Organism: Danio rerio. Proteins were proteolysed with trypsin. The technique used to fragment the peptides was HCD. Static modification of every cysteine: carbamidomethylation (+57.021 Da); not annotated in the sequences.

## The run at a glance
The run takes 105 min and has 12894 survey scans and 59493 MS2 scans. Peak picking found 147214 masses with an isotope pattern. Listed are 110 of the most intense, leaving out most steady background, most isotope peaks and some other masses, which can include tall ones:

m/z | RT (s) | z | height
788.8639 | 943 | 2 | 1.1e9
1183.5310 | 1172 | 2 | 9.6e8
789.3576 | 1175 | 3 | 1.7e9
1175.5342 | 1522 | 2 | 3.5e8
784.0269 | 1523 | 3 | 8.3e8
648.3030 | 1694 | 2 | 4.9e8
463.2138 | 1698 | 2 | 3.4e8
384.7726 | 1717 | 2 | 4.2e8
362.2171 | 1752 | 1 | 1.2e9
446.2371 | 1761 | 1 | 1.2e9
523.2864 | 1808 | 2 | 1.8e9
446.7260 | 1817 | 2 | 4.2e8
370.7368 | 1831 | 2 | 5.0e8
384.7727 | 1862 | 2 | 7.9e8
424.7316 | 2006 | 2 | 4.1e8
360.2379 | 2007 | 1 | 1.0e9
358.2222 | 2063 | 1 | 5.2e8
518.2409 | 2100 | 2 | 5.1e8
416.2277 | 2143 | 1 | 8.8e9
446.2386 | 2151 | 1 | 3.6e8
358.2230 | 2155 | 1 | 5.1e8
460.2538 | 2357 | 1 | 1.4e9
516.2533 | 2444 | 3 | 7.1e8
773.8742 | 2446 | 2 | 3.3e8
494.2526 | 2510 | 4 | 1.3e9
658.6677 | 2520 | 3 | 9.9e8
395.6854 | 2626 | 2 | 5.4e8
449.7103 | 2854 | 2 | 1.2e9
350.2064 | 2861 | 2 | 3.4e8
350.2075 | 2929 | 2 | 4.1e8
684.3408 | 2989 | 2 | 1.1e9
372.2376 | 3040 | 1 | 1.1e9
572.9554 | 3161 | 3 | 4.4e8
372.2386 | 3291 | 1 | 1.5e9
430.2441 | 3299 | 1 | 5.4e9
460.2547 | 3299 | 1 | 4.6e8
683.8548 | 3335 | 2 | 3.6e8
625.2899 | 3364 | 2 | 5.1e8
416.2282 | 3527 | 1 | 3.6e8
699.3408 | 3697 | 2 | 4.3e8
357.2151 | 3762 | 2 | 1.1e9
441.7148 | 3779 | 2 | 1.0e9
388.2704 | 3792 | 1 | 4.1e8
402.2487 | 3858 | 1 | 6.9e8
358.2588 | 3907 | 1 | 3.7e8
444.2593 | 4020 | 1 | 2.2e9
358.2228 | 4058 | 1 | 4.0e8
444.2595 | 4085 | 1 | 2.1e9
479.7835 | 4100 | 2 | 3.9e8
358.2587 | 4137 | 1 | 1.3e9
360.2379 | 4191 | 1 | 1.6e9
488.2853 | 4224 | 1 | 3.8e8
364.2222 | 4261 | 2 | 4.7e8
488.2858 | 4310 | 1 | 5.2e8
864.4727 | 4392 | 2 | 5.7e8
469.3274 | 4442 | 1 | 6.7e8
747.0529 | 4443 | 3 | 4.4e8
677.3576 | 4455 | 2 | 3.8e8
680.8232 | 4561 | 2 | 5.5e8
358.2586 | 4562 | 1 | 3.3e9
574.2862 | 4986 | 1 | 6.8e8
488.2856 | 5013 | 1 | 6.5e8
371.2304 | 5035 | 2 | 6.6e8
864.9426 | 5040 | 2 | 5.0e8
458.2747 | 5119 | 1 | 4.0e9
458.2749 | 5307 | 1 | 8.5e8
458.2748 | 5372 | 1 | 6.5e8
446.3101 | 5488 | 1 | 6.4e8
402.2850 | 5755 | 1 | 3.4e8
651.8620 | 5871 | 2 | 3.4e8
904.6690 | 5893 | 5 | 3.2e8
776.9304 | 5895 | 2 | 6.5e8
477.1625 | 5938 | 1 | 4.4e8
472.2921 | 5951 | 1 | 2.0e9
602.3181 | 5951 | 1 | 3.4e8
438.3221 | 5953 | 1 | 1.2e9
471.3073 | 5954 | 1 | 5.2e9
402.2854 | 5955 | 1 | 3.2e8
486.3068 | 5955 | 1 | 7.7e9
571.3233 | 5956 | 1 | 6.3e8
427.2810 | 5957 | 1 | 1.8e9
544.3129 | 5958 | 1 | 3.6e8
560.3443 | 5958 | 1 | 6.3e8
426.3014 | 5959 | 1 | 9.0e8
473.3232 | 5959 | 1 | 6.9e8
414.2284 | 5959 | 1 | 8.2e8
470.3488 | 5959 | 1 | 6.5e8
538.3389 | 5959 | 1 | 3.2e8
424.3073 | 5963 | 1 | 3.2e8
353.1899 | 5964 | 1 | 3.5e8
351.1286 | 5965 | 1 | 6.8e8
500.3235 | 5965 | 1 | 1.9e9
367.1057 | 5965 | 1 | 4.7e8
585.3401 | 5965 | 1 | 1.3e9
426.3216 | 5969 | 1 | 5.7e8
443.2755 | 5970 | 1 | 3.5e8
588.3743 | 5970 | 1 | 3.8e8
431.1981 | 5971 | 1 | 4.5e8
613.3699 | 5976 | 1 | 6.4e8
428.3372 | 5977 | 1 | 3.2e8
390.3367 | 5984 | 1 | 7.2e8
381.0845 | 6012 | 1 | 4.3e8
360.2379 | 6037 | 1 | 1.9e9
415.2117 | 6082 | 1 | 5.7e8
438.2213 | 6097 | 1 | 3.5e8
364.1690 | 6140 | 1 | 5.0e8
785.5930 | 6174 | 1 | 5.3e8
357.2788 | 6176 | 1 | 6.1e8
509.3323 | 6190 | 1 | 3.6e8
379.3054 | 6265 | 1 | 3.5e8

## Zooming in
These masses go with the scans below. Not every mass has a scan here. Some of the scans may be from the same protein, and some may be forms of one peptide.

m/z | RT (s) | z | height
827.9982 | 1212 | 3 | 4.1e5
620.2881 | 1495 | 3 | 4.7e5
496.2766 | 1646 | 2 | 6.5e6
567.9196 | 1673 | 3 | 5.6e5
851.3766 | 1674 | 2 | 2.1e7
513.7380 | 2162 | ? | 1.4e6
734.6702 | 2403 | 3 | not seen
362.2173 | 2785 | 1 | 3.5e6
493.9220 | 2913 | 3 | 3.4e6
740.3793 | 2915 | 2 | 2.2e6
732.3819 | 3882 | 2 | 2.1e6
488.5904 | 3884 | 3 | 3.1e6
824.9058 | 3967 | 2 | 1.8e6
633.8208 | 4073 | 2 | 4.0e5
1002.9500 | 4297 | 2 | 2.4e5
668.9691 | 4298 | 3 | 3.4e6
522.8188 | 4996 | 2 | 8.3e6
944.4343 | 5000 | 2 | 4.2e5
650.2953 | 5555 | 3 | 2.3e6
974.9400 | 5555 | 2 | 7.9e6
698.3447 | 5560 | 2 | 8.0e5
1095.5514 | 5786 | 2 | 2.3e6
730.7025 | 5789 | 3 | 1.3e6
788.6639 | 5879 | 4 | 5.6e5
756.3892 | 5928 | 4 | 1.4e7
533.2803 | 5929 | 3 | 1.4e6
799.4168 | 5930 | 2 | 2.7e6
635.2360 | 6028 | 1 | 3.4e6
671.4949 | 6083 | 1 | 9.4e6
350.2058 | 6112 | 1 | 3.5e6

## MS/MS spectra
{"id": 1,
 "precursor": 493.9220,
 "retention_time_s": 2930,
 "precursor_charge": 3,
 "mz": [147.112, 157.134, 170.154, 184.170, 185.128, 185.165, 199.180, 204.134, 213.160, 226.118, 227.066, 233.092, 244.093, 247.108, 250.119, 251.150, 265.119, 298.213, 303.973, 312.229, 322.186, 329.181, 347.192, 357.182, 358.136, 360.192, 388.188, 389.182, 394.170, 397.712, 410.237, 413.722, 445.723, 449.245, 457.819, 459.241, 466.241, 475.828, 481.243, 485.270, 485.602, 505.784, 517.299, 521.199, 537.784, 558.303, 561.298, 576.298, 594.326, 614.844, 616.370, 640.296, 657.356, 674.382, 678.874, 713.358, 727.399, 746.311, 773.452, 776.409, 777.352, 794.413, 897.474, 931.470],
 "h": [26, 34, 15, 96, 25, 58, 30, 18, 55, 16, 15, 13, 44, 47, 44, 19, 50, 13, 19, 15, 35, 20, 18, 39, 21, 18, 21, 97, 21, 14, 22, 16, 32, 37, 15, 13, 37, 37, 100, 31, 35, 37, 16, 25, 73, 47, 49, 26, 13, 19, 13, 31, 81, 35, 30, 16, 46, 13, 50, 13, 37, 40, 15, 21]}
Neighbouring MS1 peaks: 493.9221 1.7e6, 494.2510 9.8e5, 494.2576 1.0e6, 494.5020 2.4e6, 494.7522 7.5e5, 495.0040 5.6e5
Fragment annotation: y1 +K at 147.112; y2 +G at 204.134; y6 at 640.296; y7 +H at 777.352; y7++ at 389.182; y8++ +L at 445.723; y9++ +A at 481.243; y10++ +I at 537.784; y11++ +I at 594.326; y6-CH4SO at 576.298; y7-CH4SO at 713.358; y7-CH4SO++ at 357.182; y8-CH4SO++ at 413.722; y9-CH4SO at 897.474; y9-CH4SO++ at 449.245; y10-CH4SO++ at 505.784; b3-H2O at 388.188; a2 at 265.119; int. IIA at 298.213; int. ALH at 322.186
Candidate sequences:
1) EYIIALHM[Oxidation]TSTGK: 0.99
Source protein: Recoverin (rcvrn2, Q6PC38)

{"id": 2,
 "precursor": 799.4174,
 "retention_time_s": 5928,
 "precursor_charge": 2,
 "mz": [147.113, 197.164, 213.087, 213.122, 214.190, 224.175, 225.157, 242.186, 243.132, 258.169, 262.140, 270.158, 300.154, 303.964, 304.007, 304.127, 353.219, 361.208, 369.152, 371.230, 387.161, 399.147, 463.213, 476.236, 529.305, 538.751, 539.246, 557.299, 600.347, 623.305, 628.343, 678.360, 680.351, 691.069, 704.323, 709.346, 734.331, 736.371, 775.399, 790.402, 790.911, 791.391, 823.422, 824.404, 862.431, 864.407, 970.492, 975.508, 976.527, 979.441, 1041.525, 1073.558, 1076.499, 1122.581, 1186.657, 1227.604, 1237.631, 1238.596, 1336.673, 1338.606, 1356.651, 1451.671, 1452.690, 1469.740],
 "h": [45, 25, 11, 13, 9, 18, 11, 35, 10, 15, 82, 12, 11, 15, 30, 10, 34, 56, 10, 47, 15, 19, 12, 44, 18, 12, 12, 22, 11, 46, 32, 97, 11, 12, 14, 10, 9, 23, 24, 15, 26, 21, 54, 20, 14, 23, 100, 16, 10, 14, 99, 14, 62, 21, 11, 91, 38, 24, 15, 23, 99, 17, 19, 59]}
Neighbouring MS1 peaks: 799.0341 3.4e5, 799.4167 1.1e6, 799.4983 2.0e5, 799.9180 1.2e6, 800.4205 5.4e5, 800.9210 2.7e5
Fragment annotation: y1 +K at 147.113; y2 +D at 262.140; y3 +V at 361.208; y4 +D at 476.236; y5 +F at 623.305; y7 +SL at 823.422; y8 +F at 970.492; y9 +A at 1041.525; y10 +W at 1227.604; y11 +E at 1356.651; y12 +L at 1469.740; b2 +KL at 242.186; b3 +E at 371.230; b5 +WA at 628.343; b9 at 1122.581; b10 +D at 1237.631; y12-NH3 at 1452.690; b2-H2O at 224.175; b2-NH3 at 225.157; b3-H2O at 353.219; a2 at 214.190; a5 at 600.347; parent-H2O++ at 790.402; parent-NH3++ at 790.911; int. LE at 243.132
Candidate sequences:
1) KLEWAFSLFDVDK: 0.99
Source protein: Recoverin (rcvrn2, Q6PC38)

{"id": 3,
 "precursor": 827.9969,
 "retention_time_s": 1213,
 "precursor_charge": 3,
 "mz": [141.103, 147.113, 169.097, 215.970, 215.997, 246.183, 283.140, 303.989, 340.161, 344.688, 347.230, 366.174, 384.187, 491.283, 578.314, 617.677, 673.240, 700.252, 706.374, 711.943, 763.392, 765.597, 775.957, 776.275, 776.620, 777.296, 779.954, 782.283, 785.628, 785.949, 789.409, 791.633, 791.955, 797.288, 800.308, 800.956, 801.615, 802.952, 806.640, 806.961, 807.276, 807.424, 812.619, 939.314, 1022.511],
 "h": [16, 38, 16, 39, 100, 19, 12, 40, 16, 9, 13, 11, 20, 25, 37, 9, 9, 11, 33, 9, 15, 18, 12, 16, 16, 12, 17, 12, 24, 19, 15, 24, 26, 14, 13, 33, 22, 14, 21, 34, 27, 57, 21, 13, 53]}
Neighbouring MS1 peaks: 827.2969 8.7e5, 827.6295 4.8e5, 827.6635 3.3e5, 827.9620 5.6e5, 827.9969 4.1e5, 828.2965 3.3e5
Fragment annotation: none
Candidate sequences: no reliable match

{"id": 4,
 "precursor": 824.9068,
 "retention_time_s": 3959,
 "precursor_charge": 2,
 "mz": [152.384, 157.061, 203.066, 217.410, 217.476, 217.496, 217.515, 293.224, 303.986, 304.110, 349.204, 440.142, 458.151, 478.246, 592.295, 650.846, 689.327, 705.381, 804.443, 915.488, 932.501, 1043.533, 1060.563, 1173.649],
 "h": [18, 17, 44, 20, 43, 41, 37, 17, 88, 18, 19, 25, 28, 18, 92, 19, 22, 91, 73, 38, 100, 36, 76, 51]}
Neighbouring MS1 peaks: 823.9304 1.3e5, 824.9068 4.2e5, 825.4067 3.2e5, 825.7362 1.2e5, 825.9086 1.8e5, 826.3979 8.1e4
Fragment annotation: y3 +TTK at 349.204; y4 +E at 478.246; y5 +N at 592.295; y6 +I at 705.381; y7 +V at 804.443; y8 +Q at 932.501; y9 +Q at 1060.563; y10 +L at 1173.649; b2 +SD at 203.066; y8-NH3 at 915.488; y9-NH3 at 1043.533; y12-NH3++ at 650.846; b5-H2O at 458.151; a3 at 304.110
Candidate sequences:
1) SDEGSLQQVINETTK: 0.99
Source protein: Mitochondrial carrier homolog 2 (mtch2, Q9PUL9)

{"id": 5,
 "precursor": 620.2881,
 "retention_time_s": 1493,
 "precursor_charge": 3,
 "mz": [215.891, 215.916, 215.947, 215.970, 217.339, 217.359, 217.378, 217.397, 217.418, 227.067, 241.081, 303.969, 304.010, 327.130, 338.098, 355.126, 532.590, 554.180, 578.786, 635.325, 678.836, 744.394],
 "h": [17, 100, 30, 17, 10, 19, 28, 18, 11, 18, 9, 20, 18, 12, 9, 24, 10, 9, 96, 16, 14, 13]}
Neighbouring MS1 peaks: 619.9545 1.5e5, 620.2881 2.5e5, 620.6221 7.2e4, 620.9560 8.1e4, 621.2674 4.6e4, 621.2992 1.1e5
Fragment annotation: y6 at 744.394; y10++ at 578.786; y11++ +L at 635.325; y12++ +S at 678.836; b2-H2O at 227.067; b3-H2O at 355.126
Candidate sequences:
1) EDQESLPADENTPEKR selected as M+1: 0.90
Source protein: Recoverin (rcvrn2, Q6PC38)

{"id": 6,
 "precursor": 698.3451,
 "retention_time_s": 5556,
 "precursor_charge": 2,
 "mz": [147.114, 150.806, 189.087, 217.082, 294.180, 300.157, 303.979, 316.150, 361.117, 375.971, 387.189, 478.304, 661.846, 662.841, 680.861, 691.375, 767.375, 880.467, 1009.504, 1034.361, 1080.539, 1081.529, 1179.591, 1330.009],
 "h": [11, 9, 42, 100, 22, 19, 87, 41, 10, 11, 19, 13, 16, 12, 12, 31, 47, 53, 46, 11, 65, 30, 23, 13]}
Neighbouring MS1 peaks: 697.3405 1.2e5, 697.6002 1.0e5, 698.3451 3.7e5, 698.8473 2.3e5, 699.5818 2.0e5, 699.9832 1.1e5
Fragment annotation: y1 +K at 147.114; y2 +F at 294.180; y4 +AI at 478.304; y6 +CQ[Deamidated] at 767.375; y7 +I at 880.467; y8 +E at 1009.504; y9 +A at 1080.539; b2 +SE at 217.082; b3 +V at 316.150; b4 +A at 387.189; a2 at 189.087; int. EVA at 300.157; int. CQ[Deamidated]A at 361.117
Candidate sequences:
1) SEVAEICQ[Deamidated]AIFK: 0.99
Source protein: Recoverin (rcvrn2, Q6PC38)

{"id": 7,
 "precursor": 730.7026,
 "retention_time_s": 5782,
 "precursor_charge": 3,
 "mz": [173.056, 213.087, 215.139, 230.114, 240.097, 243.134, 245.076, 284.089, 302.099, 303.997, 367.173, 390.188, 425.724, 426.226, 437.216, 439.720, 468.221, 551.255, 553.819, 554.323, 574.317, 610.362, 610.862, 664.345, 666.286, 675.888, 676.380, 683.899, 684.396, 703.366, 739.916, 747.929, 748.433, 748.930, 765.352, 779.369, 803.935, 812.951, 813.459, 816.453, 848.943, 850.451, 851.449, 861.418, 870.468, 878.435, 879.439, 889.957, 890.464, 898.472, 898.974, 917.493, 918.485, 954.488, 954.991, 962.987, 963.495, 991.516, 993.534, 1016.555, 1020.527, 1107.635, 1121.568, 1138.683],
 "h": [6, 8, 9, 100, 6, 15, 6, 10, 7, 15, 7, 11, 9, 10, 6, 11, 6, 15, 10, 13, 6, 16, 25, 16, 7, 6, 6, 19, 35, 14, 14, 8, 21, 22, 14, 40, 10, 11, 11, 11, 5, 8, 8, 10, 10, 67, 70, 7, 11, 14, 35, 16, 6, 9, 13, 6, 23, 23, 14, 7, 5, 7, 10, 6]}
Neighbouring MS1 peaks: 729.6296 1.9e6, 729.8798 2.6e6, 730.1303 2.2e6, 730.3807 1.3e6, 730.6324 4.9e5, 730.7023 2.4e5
Fragment annotation: y5 at 574.317; y6 +E at 703.366; y7 +L at 816.453; y8 +T at 917.493; y9 +V at 1016.555
Candidate sequences:
1) WNTDNVLTTEVTLEDQLAK: 0.90
Source protein: a variant or close relative of Non-selective voltage-gated ion channel VDAC3 (vdac3, B0R197)

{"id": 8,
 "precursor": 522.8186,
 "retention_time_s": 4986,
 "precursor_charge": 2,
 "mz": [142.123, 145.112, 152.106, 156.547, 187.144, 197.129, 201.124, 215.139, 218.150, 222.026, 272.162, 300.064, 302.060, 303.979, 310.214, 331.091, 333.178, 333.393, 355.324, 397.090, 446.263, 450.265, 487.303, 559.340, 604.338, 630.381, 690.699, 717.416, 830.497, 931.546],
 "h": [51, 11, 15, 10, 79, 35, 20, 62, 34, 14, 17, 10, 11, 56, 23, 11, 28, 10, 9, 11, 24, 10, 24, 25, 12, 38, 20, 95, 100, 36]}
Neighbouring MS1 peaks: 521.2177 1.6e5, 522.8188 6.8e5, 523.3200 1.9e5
Fragment annotation: y2 +AK at 218.150; y3 +D at 333.178; y4 +I at 446.263; y5 +L at 559.340; y6 +A at 630.381; y7 +S at 717.416; y8 +L at 830.497; y9 +T at 931.546; b2 +LT at 215.139; y2-NH3 at 201.124; b2-H2O at 197.129; b3-H2O at 310.214; a2 at 187.144; int. LSA at 272.162
Candidate sequences:
1) LTLSALIDAK: 0.99
Source protein: Non-selective voltage-gated ion channel VDAC3 (vdac3, B0R197)

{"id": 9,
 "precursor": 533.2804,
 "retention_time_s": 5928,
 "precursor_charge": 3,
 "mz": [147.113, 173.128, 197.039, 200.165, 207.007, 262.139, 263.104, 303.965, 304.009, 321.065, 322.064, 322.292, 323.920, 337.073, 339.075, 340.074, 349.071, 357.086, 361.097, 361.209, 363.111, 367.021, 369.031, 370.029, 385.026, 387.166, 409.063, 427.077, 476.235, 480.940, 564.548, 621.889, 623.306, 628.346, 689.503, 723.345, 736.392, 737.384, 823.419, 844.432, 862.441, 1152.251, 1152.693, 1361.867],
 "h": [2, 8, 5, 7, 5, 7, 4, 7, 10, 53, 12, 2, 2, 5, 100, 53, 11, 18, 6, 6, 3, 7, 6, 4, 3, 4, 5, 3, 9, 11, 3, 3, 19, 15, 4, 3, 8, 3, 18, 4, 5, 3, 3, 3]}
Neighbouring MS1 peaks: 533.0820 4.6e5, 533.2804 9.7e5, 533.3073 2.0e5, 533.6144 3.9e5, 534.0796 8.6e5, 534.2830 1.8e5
Same neutral mass as scan 2, in a different charge state and at about the same time. The peaks in common include scan 2's b5, y1, y2, y3, y4, y5 and y7.
Fragment annotation: y1 +K at 147.113; y2 +D at 262.139; y3 +V at 361.209; y4 +D at 476.235; y5 +F at 623.306; y6 +L at 736.392; y7 +S at 823.419; b5 at 628.346; b7 +FS at 862.441; b7-H2O at 844.432
Candidate sequences:
1) KLEWAFSLFDVDK: 0.99
Source protein: Recoverin (rcvrn2, Q6PC38)

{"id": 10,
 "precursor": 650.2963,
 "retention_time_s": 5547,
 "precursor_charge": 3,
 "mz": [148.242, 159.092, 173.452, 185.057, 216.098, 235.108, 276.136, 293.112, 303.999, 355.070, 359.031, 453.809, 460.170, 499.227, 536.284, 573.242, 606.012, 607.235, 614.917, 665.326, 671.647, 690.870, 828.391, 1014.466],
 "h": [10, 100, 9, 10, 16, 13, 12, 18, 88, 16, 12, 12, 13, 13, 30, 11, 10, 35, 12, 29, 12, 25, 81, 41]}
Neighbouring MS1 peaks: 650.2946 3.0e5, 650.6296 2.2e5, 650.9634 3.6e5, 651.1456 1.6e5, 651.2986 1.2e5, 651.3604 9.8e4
Fragment annotation: y4 at 536.284; y5 +E at 665.326; y6 +Y at 828.391; y7 +W at 1014.466; b2 +FS at 235.108; b5 +ENE at 607.235; y7-NH3++ at 499.227; int. SQ at 216.098; int. FQ at 276.136; int. YE at 293.112; int. SENE at 460.170; immonium W at 159.092
Candidate sequences:
1) FSENELSQWYENFQK: 0.90
Source protein: Recoverin (rcvrn2, Q6PC38)

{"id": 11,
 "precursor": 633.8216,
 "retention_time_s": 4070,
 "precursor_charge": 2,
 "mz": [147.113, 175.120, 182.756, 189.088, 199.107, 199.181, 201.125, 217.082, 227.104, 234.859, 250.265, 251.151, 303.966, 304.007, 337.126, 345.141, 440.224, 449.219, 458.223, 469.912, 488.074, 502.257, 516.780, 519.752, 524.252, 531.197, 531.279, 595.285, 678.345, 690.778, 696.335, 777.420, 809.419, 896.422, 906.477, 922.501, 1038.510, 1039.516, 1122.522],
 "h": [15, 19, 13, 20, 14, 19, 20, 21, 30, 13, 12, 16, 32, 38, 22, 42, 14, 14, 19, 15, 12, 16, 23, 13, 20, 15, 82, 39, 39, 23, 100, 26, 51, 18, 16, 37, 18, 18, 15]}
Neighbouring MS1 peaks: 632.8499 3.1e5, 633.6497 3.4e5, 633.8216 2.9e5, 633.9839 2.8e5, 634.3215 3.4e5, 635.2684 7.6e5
Fragment annotation: y1 +R at 175.120; y4 +FSD at 524.252; y5 +A at 595.285; y6 +T at 696.335; y7 +L at 809.419; y8 +L at 922.501; b2 +SE at 217.082; b3 +Q at 345.141; b4 +L at 458.223; y9-H2O++ at 516.780; a2 at 189.088
Candidate sequences:
1) SEQLLTAFSDR: 0.99
Source protein: Spermatogenesis-associated protein 20 isoform X1 (spata20, A0AC58GY31)

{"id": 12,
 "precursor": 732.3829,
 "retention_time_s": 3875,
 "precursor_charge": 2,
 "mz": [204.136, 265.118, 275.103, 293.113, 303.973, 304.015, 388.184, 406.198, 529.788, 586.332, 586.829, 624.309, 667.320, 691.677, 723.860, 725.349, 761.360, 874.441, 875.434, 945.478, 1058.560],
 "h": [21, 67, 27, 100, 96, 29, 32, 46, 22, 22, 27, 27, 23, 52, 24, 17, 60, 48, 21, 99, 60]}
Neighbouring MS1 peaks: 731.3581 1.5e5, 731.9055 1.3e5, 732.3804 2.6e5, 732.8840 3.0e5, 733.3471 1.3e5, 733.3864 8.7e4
Compared with scan 1, the neutral mass is about 15.99 Da lighter. The peaks in common include scan 1's y2. Shifted by that mass, divided by the ion's charge: that scan's y6 to 624.309, y7 to 761.360, y10++ to 529.788, y11++ to 586.332.
Fragment annotation: y2 +GK at 204.136; y6 at 624.309; y7 +H at 761.360; y8 +L at 874.441; y9 +A at 945.478; y10 +I at 1058.560; y10++ at 529.788; y11++ +I at 586.332; b2 +EY at 293.113; b3 +I at 406.198; b2-H2O at 275.103; b3-H2O at 388.184; a2 at 265.118; parent-NH3++ at 723.860; y11++ isotope at 586.829
Candidate sequences:
1) EYIIALHMTSTGK: 0.99
Source protein: Recoverin (rcvrn2, Q6PC38)

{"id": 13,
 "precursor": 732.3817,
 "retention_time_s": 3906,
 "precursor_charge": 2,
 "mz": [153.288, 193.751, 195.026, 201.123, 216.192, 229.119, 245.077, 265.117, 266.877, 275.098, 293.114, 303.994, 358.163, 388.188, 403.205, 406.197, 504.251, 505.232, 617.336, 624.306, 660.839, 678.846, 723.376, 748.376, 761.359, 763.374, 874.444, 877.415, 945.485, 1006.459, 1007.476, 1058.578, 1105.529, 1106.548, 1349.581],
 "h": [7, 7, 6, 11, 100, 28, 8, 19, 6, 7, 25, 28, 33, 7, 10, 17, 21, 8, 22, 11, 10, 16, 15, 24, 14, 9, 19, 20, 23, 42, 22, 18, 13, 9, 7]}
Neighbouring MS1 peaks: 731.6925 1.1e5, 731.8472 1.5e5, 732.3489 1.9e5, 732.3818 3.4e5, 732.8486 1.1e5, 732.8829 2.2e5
The same precursor as scan 12. The peaks in common include scan 12's b2, b3, y6, y7, y8, y9 and y10.
Fragment annotation: y6 at 624.306; y7 +H at 761.359; y8 +L at 874.444; y9 +A at 945.485; y10 +I at 1058.578; b2 +EY at 293.114; b3 +I at 406.197; b2-H2O at 275.098; b3-H2O at 388.188; a2 at 265.117; parent-H2O++ at 723.376
Candidate sequences:
1) EYIIALHMTSTGK: 0.99
Source protein: Recoverin (rcvrn2, Q6PC38)
Likely co-fragmented peptide: IDEVEEMLTNNR, 2+, precursor 731.85. Ions: b2 at 229.119; b3 at 358.163; y3 at 403.205; y4 at 504.251; y5 at 617.336; y6 at 748.376; y7 at 877.415; y8 at 1006.459; y9 at 1105.529

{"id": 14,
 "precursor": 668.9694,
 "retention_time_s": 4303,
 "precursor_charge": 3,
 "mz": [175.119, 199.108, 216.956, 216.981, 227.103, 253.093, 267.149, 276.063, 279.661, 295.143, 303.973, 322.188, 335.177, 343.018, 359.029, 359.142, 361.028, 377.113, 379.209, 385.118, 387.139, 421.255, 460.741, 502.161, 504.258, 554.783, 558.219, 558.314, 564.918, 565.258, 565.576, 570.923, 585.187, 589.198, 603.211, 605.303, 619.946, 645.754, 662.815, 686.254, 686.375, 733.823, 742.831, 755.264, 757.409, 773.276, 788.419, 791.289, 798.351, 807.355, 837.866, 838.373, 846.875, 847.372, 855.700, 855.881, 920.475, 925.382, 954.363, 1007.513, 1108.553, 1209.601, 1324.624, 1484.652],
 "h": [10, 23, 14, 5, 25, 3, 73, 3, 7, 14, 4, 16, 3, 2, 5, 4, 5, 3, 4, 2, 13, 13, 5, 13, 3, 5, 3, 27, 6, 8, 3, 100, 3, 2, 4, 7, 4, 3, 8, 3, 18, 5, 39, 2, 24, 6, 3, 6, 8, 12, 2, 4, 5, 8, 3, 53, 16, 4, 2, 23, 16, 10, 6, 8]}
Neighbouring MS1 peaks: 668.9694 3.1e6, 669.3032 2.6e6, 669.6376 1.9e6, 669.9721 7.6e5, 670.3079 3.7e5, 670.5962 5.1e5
Fragment annotation: y1 +R at 175.119; y2 +F at 322.188; y3 +V at 421.255; y4 +H at 558.314; y4++ at 279.661; y5 +Q at 686.375; y6 +A at 757.409; y6++ at 379.209; y7 +Y at 920.475; y7++ at 460.741; y8 +S at 1007.513; y8++ at 504.258; y9 +T at 1108.553; y9++ at 554.783; y10 +T at 1209.601; y10++ at 605.303; y11 +D at 1324.624; y11++ at 662.815; y12 +C at 1484.652; y12++ at 742.831; y13++ +E at 807.355; y14++ +P at 855.881; y14+++ at 570.923; y15+++ +F at 619.946; b2 +FF at 295.143; y5-NH3++ at 335.177; y12-H2O++ at 733.823; y13-H2O++ at 798.351; y14-H2O++ at 846.875; y14-NH3++ at 847.372; a2 at 267.149; int. PE-CO at 199.108; int. PE at 227.103; int. CD at 276.063; int. CDT at 377.113; int. PECD at 502.161; int. PECDT at 603.211
Candidate sequences:
1) FFPECDTTSYAQHVFR: 0.99
Source protein: Recoverin (rcvrn2, Q6PC38)

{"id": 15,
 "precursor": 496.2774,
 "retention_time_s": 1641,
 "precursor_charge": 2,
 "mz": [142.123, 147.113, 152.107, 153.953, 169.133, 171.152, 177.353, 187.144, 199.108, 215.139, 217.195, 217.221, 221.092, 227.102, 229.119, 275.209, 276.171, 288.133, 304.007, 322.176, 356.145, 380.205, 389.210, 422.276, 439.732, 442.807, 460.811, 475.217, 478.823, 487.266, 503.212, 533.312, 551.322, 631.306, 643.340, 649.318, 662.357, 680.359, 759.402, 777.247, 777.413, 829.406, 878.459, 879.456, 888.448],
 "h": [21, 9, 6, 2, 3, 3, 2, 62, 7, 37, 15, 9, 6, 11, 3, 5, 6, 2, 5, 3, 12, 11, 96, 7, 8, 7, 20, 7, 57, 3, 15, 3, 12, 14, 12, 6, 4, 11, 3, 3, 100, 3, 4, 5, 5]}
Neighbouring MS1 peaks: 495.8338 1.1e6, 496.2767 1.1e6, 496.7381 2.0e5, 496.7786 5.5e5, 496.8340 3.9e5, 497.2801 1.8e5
Fragment annotation: y1 +K at 147.113; y2 +K at 275.209; y3 +F at 422.276; y4 +E at 551.322; y5 +E at 680.359; y6 +P at 777.413; y6++ at 389.210; y7 +T at 878.459; y7++ at 439.732; b2 +IT at 215.139; y4-H2O at 533.312; y6-H2O at 759.402; y6-H2O++ at 380.205; a2 at 187.144; parent-H2O++ at 487.266; int. TP at 199.108; int. PE at 227.102; int. FK at 276.171; int. PEE at 356.145; int. PEEF at 503.212; int. PEEFK at 631.306
Candidate sequences:
1) ITPEEFKK: 0.99
Source protein: Recoverin (rcvrn2, Q6PC38)

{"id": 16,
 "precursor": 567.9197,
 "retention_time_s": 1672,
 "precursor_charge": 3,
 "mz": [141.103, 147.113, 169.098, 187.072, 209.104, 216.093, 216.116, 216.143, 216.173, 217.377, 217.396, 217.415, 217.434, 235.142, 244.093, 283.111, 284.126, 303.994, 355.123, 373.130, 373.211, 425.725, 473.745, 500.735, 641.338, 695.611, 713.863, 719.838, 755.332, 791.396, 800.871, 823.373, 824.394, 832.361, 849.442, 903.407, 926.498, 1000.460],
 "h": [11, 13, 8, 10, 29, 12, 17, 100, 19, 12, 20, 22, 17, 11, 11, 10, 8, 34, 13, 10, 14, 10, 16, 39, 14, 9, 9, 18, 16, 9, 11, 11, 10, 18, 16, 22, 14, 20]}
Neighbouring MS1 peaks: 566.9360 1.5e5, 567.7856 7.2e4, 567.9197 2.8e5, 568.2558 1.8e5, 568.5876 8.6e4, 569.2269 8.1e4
Fragment annotation: y1 +K at 147.113; y3 +PE at 373.211; y7 at 832.361; y8 +A at 903.407; y9 +P at 1000.460; y9++ at 500.735; b3 +EDQ at 373.130; b3-H2O at 355.123; int. PAD at 284.126
Candidate sequences:
1) EDQESLPADENTPEK: 0.90
Source protein: Recoverin (rcvrn2, Q6PC38)

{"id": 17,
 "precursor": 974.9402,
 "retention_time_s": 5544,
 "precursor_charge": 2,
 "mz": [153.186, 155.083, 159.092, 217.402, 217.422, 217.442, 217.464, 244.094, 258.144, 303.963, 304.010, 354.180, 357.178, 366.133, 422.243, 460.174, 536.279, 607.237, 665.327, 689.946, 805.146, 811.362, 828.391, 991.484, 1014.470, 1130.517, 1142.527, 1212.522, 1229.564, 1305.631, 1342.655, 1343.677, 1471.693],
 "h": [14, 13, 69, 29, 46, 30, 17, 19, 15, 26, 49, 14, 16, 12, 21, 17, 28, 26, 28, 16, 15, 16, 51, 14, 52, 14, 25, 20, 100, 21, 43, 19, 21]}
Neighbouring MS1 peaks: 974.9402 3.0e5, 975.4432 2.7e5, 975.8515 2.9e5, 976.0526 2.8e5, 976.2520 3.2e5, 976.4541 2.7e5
Same neutral mass as scan 10, at another charge and at about the same time. The peaks in common include that scan's b5, y4, y5, y6 and y7.
Fragment annotation: y3 +FQK at 422.243; y4 +N at 536.279; y5 +E at 665.327; y6 +Y at 828.391; y7 +W at 1014.470; y8 +Q at 1142.527; y9 +S at 1229.564; y10 +L at 1342.655; y11 +E at 1471.693; b5 at 607.237; y2-NH3 at 258.144; y6-NH3 at 811.362; y9-NH3 at 1212.522; int. EN at 244.094; int. NEL at 357.178; immonium W at 159.092
Candidate sequences:
1) FSENELSQWYENFQK: 0.99
Source protein: Recoverin (rcvrn2, Q6PC38)

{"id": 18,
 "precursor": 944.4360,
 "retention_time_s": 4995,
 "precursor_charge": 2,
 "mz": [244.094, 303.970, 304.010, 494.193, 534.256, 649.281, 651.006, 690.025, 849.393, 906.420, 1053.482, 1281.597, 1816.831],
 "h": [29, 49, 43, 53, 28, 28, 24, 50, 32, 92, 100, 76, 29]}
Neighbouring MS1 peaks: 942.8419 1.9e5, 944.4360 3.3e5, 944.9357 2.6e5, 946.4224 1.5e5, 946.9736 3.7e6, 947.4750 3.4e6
Fragment annotation: y5 at 534.256; y6 +D at 649.281; y8 +SI at 849.393; y9 +G at 906.420; y10 +F at 1053.482; y12 +DL at 1281.597; b4 at 494.193; int. NE at 244.094
Candidate sequences:
1) YSNEIDLFGSIDQDGSK: 0.90
Source protein: Prostaglandin E synthase 3 (ptges3b, Q6IQI3)

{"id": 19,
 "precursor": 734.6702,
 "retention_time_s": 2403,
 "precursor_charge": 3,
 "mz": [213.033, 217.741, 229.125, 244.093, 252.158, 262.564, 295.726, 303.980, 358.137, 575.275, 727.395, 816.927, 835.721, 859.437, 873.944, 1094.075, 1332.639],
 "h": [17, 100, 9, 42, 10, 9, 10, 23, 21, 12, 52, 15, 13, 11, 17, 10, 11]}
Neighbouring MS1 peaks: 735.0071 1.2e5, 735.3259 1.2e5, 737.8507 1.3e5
Fragment annotation: none
Candidate sequences: unassigned

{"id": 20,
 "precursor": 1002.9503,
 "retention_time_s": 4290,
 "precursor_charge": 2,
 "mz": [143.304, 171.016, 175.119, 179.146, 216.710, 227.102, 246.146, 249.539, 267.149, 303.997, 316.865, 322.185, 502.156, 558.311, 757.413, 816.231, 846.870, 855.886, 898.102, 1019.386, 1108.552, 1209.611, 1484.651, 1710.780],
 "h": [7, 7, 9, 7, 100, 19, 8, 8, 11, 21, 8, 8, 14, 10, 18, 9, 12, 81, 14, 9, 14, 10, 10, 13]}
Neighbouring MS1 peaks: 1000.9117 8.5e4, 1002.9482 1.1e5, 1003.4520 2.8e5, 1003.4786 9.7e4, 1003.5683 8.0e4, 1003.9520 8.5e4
Same neutral mass as scan 14, at another charge and at about the same time. Recurring here: that scan's y1, y2, y4, y6, y9, y10, y12 and y14++.
Fragment annotation: y1 +R at 175.119; y2 +F at 322.185; y4 +HV at 558.311; y6 +AQ at 757.413; y9 +TSY at 1108.552; y10 +T at 1209.611; y12 +CD at 1484.651; y14 +PE at 1710.780; y14++ at 855.886; y14-H2O++ at 846.870; a2 at 267.149; int. PE at 227.102
Candidate sequences:
1) FFPECDTTSYAQHVFR: 0.99
Source protein: Recoverin (rcvrn2, Q6PC38)

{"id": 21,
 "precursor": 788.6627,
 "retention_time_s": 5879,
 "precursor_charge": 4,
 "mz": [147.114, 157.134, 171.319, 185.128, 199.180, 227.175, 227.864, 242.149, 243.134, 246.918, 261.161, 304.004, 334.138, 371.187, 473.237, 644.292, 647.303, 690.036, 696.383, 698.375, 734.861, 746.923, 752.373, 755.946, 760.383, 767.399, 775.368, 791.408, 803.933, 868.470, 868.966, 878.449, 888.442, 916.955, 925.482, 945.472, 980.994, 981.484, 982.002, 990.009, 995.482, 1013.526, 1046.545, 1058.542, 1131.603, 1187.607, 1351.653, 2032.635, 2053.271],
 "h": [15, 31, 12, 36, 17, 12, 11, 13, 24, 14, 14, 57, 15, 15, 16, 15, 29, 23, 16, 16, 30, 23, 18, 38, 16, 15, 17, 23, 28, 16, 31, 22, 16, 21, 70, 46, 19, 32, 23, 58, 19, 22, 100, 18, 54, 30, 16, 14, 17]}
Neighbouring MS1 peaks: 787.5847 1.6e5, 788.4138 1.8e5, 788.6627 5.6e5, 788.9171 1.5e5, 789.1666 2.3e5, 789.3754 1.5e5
Fragment annotation: y1 +K at 147.114; y13++ at 803.933; y14++ +E at 868.470; y15++ +N at 925.482; y16++ +E at 990.009; y17++ +L at 1046.545; y19++ +GI at 1131.603; b2 +LA at 185.128; b4 +EG at 371.187; b6 +EF at 647.303; b7 +I at 760.383; b8 +Q at 888.442; b9 +G at 945.472; b10 +I at 1058.542; y15-NH3++ at 916.955; y16-H2O++ at 980.994; b18-H2O++ at 981.484; a2 at 157.134; int. IL-CO at 199.180; int. IL at 227.175; int. IQ at 242.149; int. LE at 243.134; int. FI at 261.161; int. GEF at 334.138; y14++ isotope at 868.966
Candidate sequences:
1) LAEGEFIQGILENEDAIHLIQFEHQKK selected as M+2: 0.90
Source protein: Recoverin (rcvrn2, Q6PC38)

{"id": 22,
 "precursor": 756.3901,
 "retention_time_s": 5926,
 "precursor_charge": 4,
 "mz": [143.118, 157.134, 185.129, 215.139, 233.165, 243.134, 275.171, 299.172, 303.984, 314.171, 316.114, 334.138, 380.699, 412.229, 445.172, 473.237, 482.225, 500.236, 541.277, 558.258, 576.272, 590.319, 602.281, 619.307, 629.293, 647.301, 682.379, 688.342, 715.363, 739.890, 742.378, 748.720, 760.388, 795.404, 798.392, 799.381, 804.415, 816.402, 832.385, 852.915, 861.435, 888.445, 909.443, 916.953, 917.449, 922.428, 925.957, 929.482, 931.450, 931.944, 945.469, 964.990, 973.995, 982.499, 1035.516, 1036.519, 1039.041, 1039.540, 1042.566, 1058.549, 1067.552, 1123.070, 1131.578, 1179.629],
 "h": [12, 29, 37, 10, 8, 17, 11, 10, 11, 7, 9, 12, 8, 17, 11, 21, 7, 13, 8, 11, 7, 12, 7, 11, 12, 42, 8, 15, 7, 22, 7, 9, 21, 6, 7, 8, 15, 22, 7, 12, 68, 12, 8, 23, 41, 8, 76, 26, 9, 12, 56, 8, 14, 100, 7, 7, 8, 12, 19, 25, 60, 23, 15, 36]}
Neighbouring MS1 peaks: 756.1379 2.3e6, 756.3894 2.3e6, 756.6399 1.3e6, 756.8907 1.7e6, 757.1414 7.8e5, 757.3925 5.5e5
Fragment annotation: y2 +QK at 275.171; y3 +H at 412.229; y4 +E at 541.277; y5 +F at 688.342; y6 +Q at 816.402; y7 +I at 929.482; y8 +L at 1042.566; y9 +H at 1179.629; y9++ at 590.319; y11++ +AI at 682.379; y12++ +D at 739.890; y13++ +E at 804.415; y14++ +N at 861.435; y15++ +E at 925.957; y16++ +L at 982.499; y17++ +I at 1039.041; y18++ +G at 1067.552; y19++ +Q at 1131.578; b2 +LA at 185.129; b3 +E at 314.171; b5 +GE at 500.236; b6 +F at 647.301; b7 +I at 760.388; b8 +Q at 888.445; b9 +G at 945.469; b10 +I at 1058.549; y6-H2O at 798.392; y6-NH3 at 799.381; y13-H2O++ at 795.404; y14-NH3++ at 852.915; y15-H2O++ at 916.953; y15-NH3++ at 917.449; y19-NH3++ at 1123.070; b5-H2O at 482.225; b6-H2O at 629.293; b7-H2O at 742.378; a2 at 157.134; a6 at 619.307; int. LE-CO at 215.139; int. LE at 243.134; int. IQG at 299.172; int. EGE at 316.114; int. GEF at 334.138; y17++ isotope at 1039.540
Candidate sequences:
1) LAEGEFIQGILENEDAIHLIQFEHQK selected as M+1: 0.99
Source protein: Recoverin (rcvrn2, Q6PC38)

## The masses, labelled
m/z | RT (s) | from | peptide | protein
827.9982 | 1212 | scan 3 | unlabelled | -
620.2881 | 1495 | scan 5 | EDQESLPADENTPEKR selected as M+1 | rcvrn2
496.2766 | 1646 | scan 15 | ITPEEFKK | rcvrn2
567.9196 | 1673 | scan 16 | EDQESLPADENTPEK | rcvrn2
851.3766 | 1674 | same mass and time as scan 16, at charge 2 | EDQESLPADENTPEK | rcvrn2
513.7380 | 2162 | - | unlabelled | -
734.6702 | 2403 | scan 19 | unlabelled | -
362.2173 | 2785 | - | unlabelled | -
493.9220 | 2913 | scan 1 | EYIIALHM[Oxidation]TSTGK | rcvrn2
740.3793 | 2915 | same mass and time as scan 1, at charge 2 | EYIIALHM[Oxidation]TSTGK | rcvrn2
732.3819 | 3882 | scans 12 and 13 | EYIIALHMTSTGK | rcvrn2
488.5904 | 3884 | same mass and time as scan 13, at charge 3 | EYIIALHMTSTGK | rcvrn2
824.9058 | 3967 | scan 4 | SDEGSLQQVINETTK | mtch2
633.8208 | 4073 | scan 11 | SEQLLTAFSDR | spata20
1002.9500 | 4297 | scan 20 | FFPECDTTSYAQHVFR | rcvrn2
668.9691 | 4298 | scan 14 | FFPECDTTSYAQHVFR | rcvrn2
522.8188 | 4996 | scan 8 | LTLSALIDAK | vdac3
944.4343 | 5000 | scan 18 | YSNEIDLFGSIDQDGSK | ptges3b
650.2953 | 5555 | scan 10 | FSENELSQWYENFQK | rcvrn2
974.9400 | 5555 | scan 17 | FSENELSQWYENFQK | rcvrn2
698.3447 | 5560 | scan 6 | SEVAEICQ[Deamidated]AIFK | rcvrn2
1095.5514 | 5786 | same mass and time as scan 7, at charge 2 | WNTDNVLTTEVTLEDQLAK | a variant or close relative of vdac3
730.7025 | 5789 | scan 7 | WNTDNVLTTEVTLEDQLAK | a variant or close relative of vdac3
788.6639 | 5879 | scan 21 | LAEGEFIQGILENEDAIHLIQFEHQKK selected as M+2 | rcvrn2
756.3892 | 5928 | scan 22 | LAEGEFIQGILENEDAIHLIQFEHQK selected as M+1 | rcvrn2
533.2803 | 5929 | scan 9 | KLEWAFSLFDVDK | rcvrn2
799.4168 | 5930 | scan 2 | KLEWAFSLFDVDK | rcvrn2
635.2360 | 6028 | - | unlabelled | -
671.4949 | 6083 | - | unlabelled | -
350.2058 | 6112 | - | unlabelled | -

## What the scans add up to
- Scans 1, 2, 5, 6, 9, 10, 12, 13, 14, 15, 16, 17, 20, 21 and 22: 10 peptides of Recoverin (rcvrn2, Q6PC38). These scans cover residues 23-37, 44-51, 56-71, 85-97, 101-113, 120-131, 136-151 and 167-193 of its 193 residues.
- Scans 7 and 8: 2 peptides of Non-selective voltage-gated ion channel VDAC3 (vdac3, B0R197) or of its close relatives.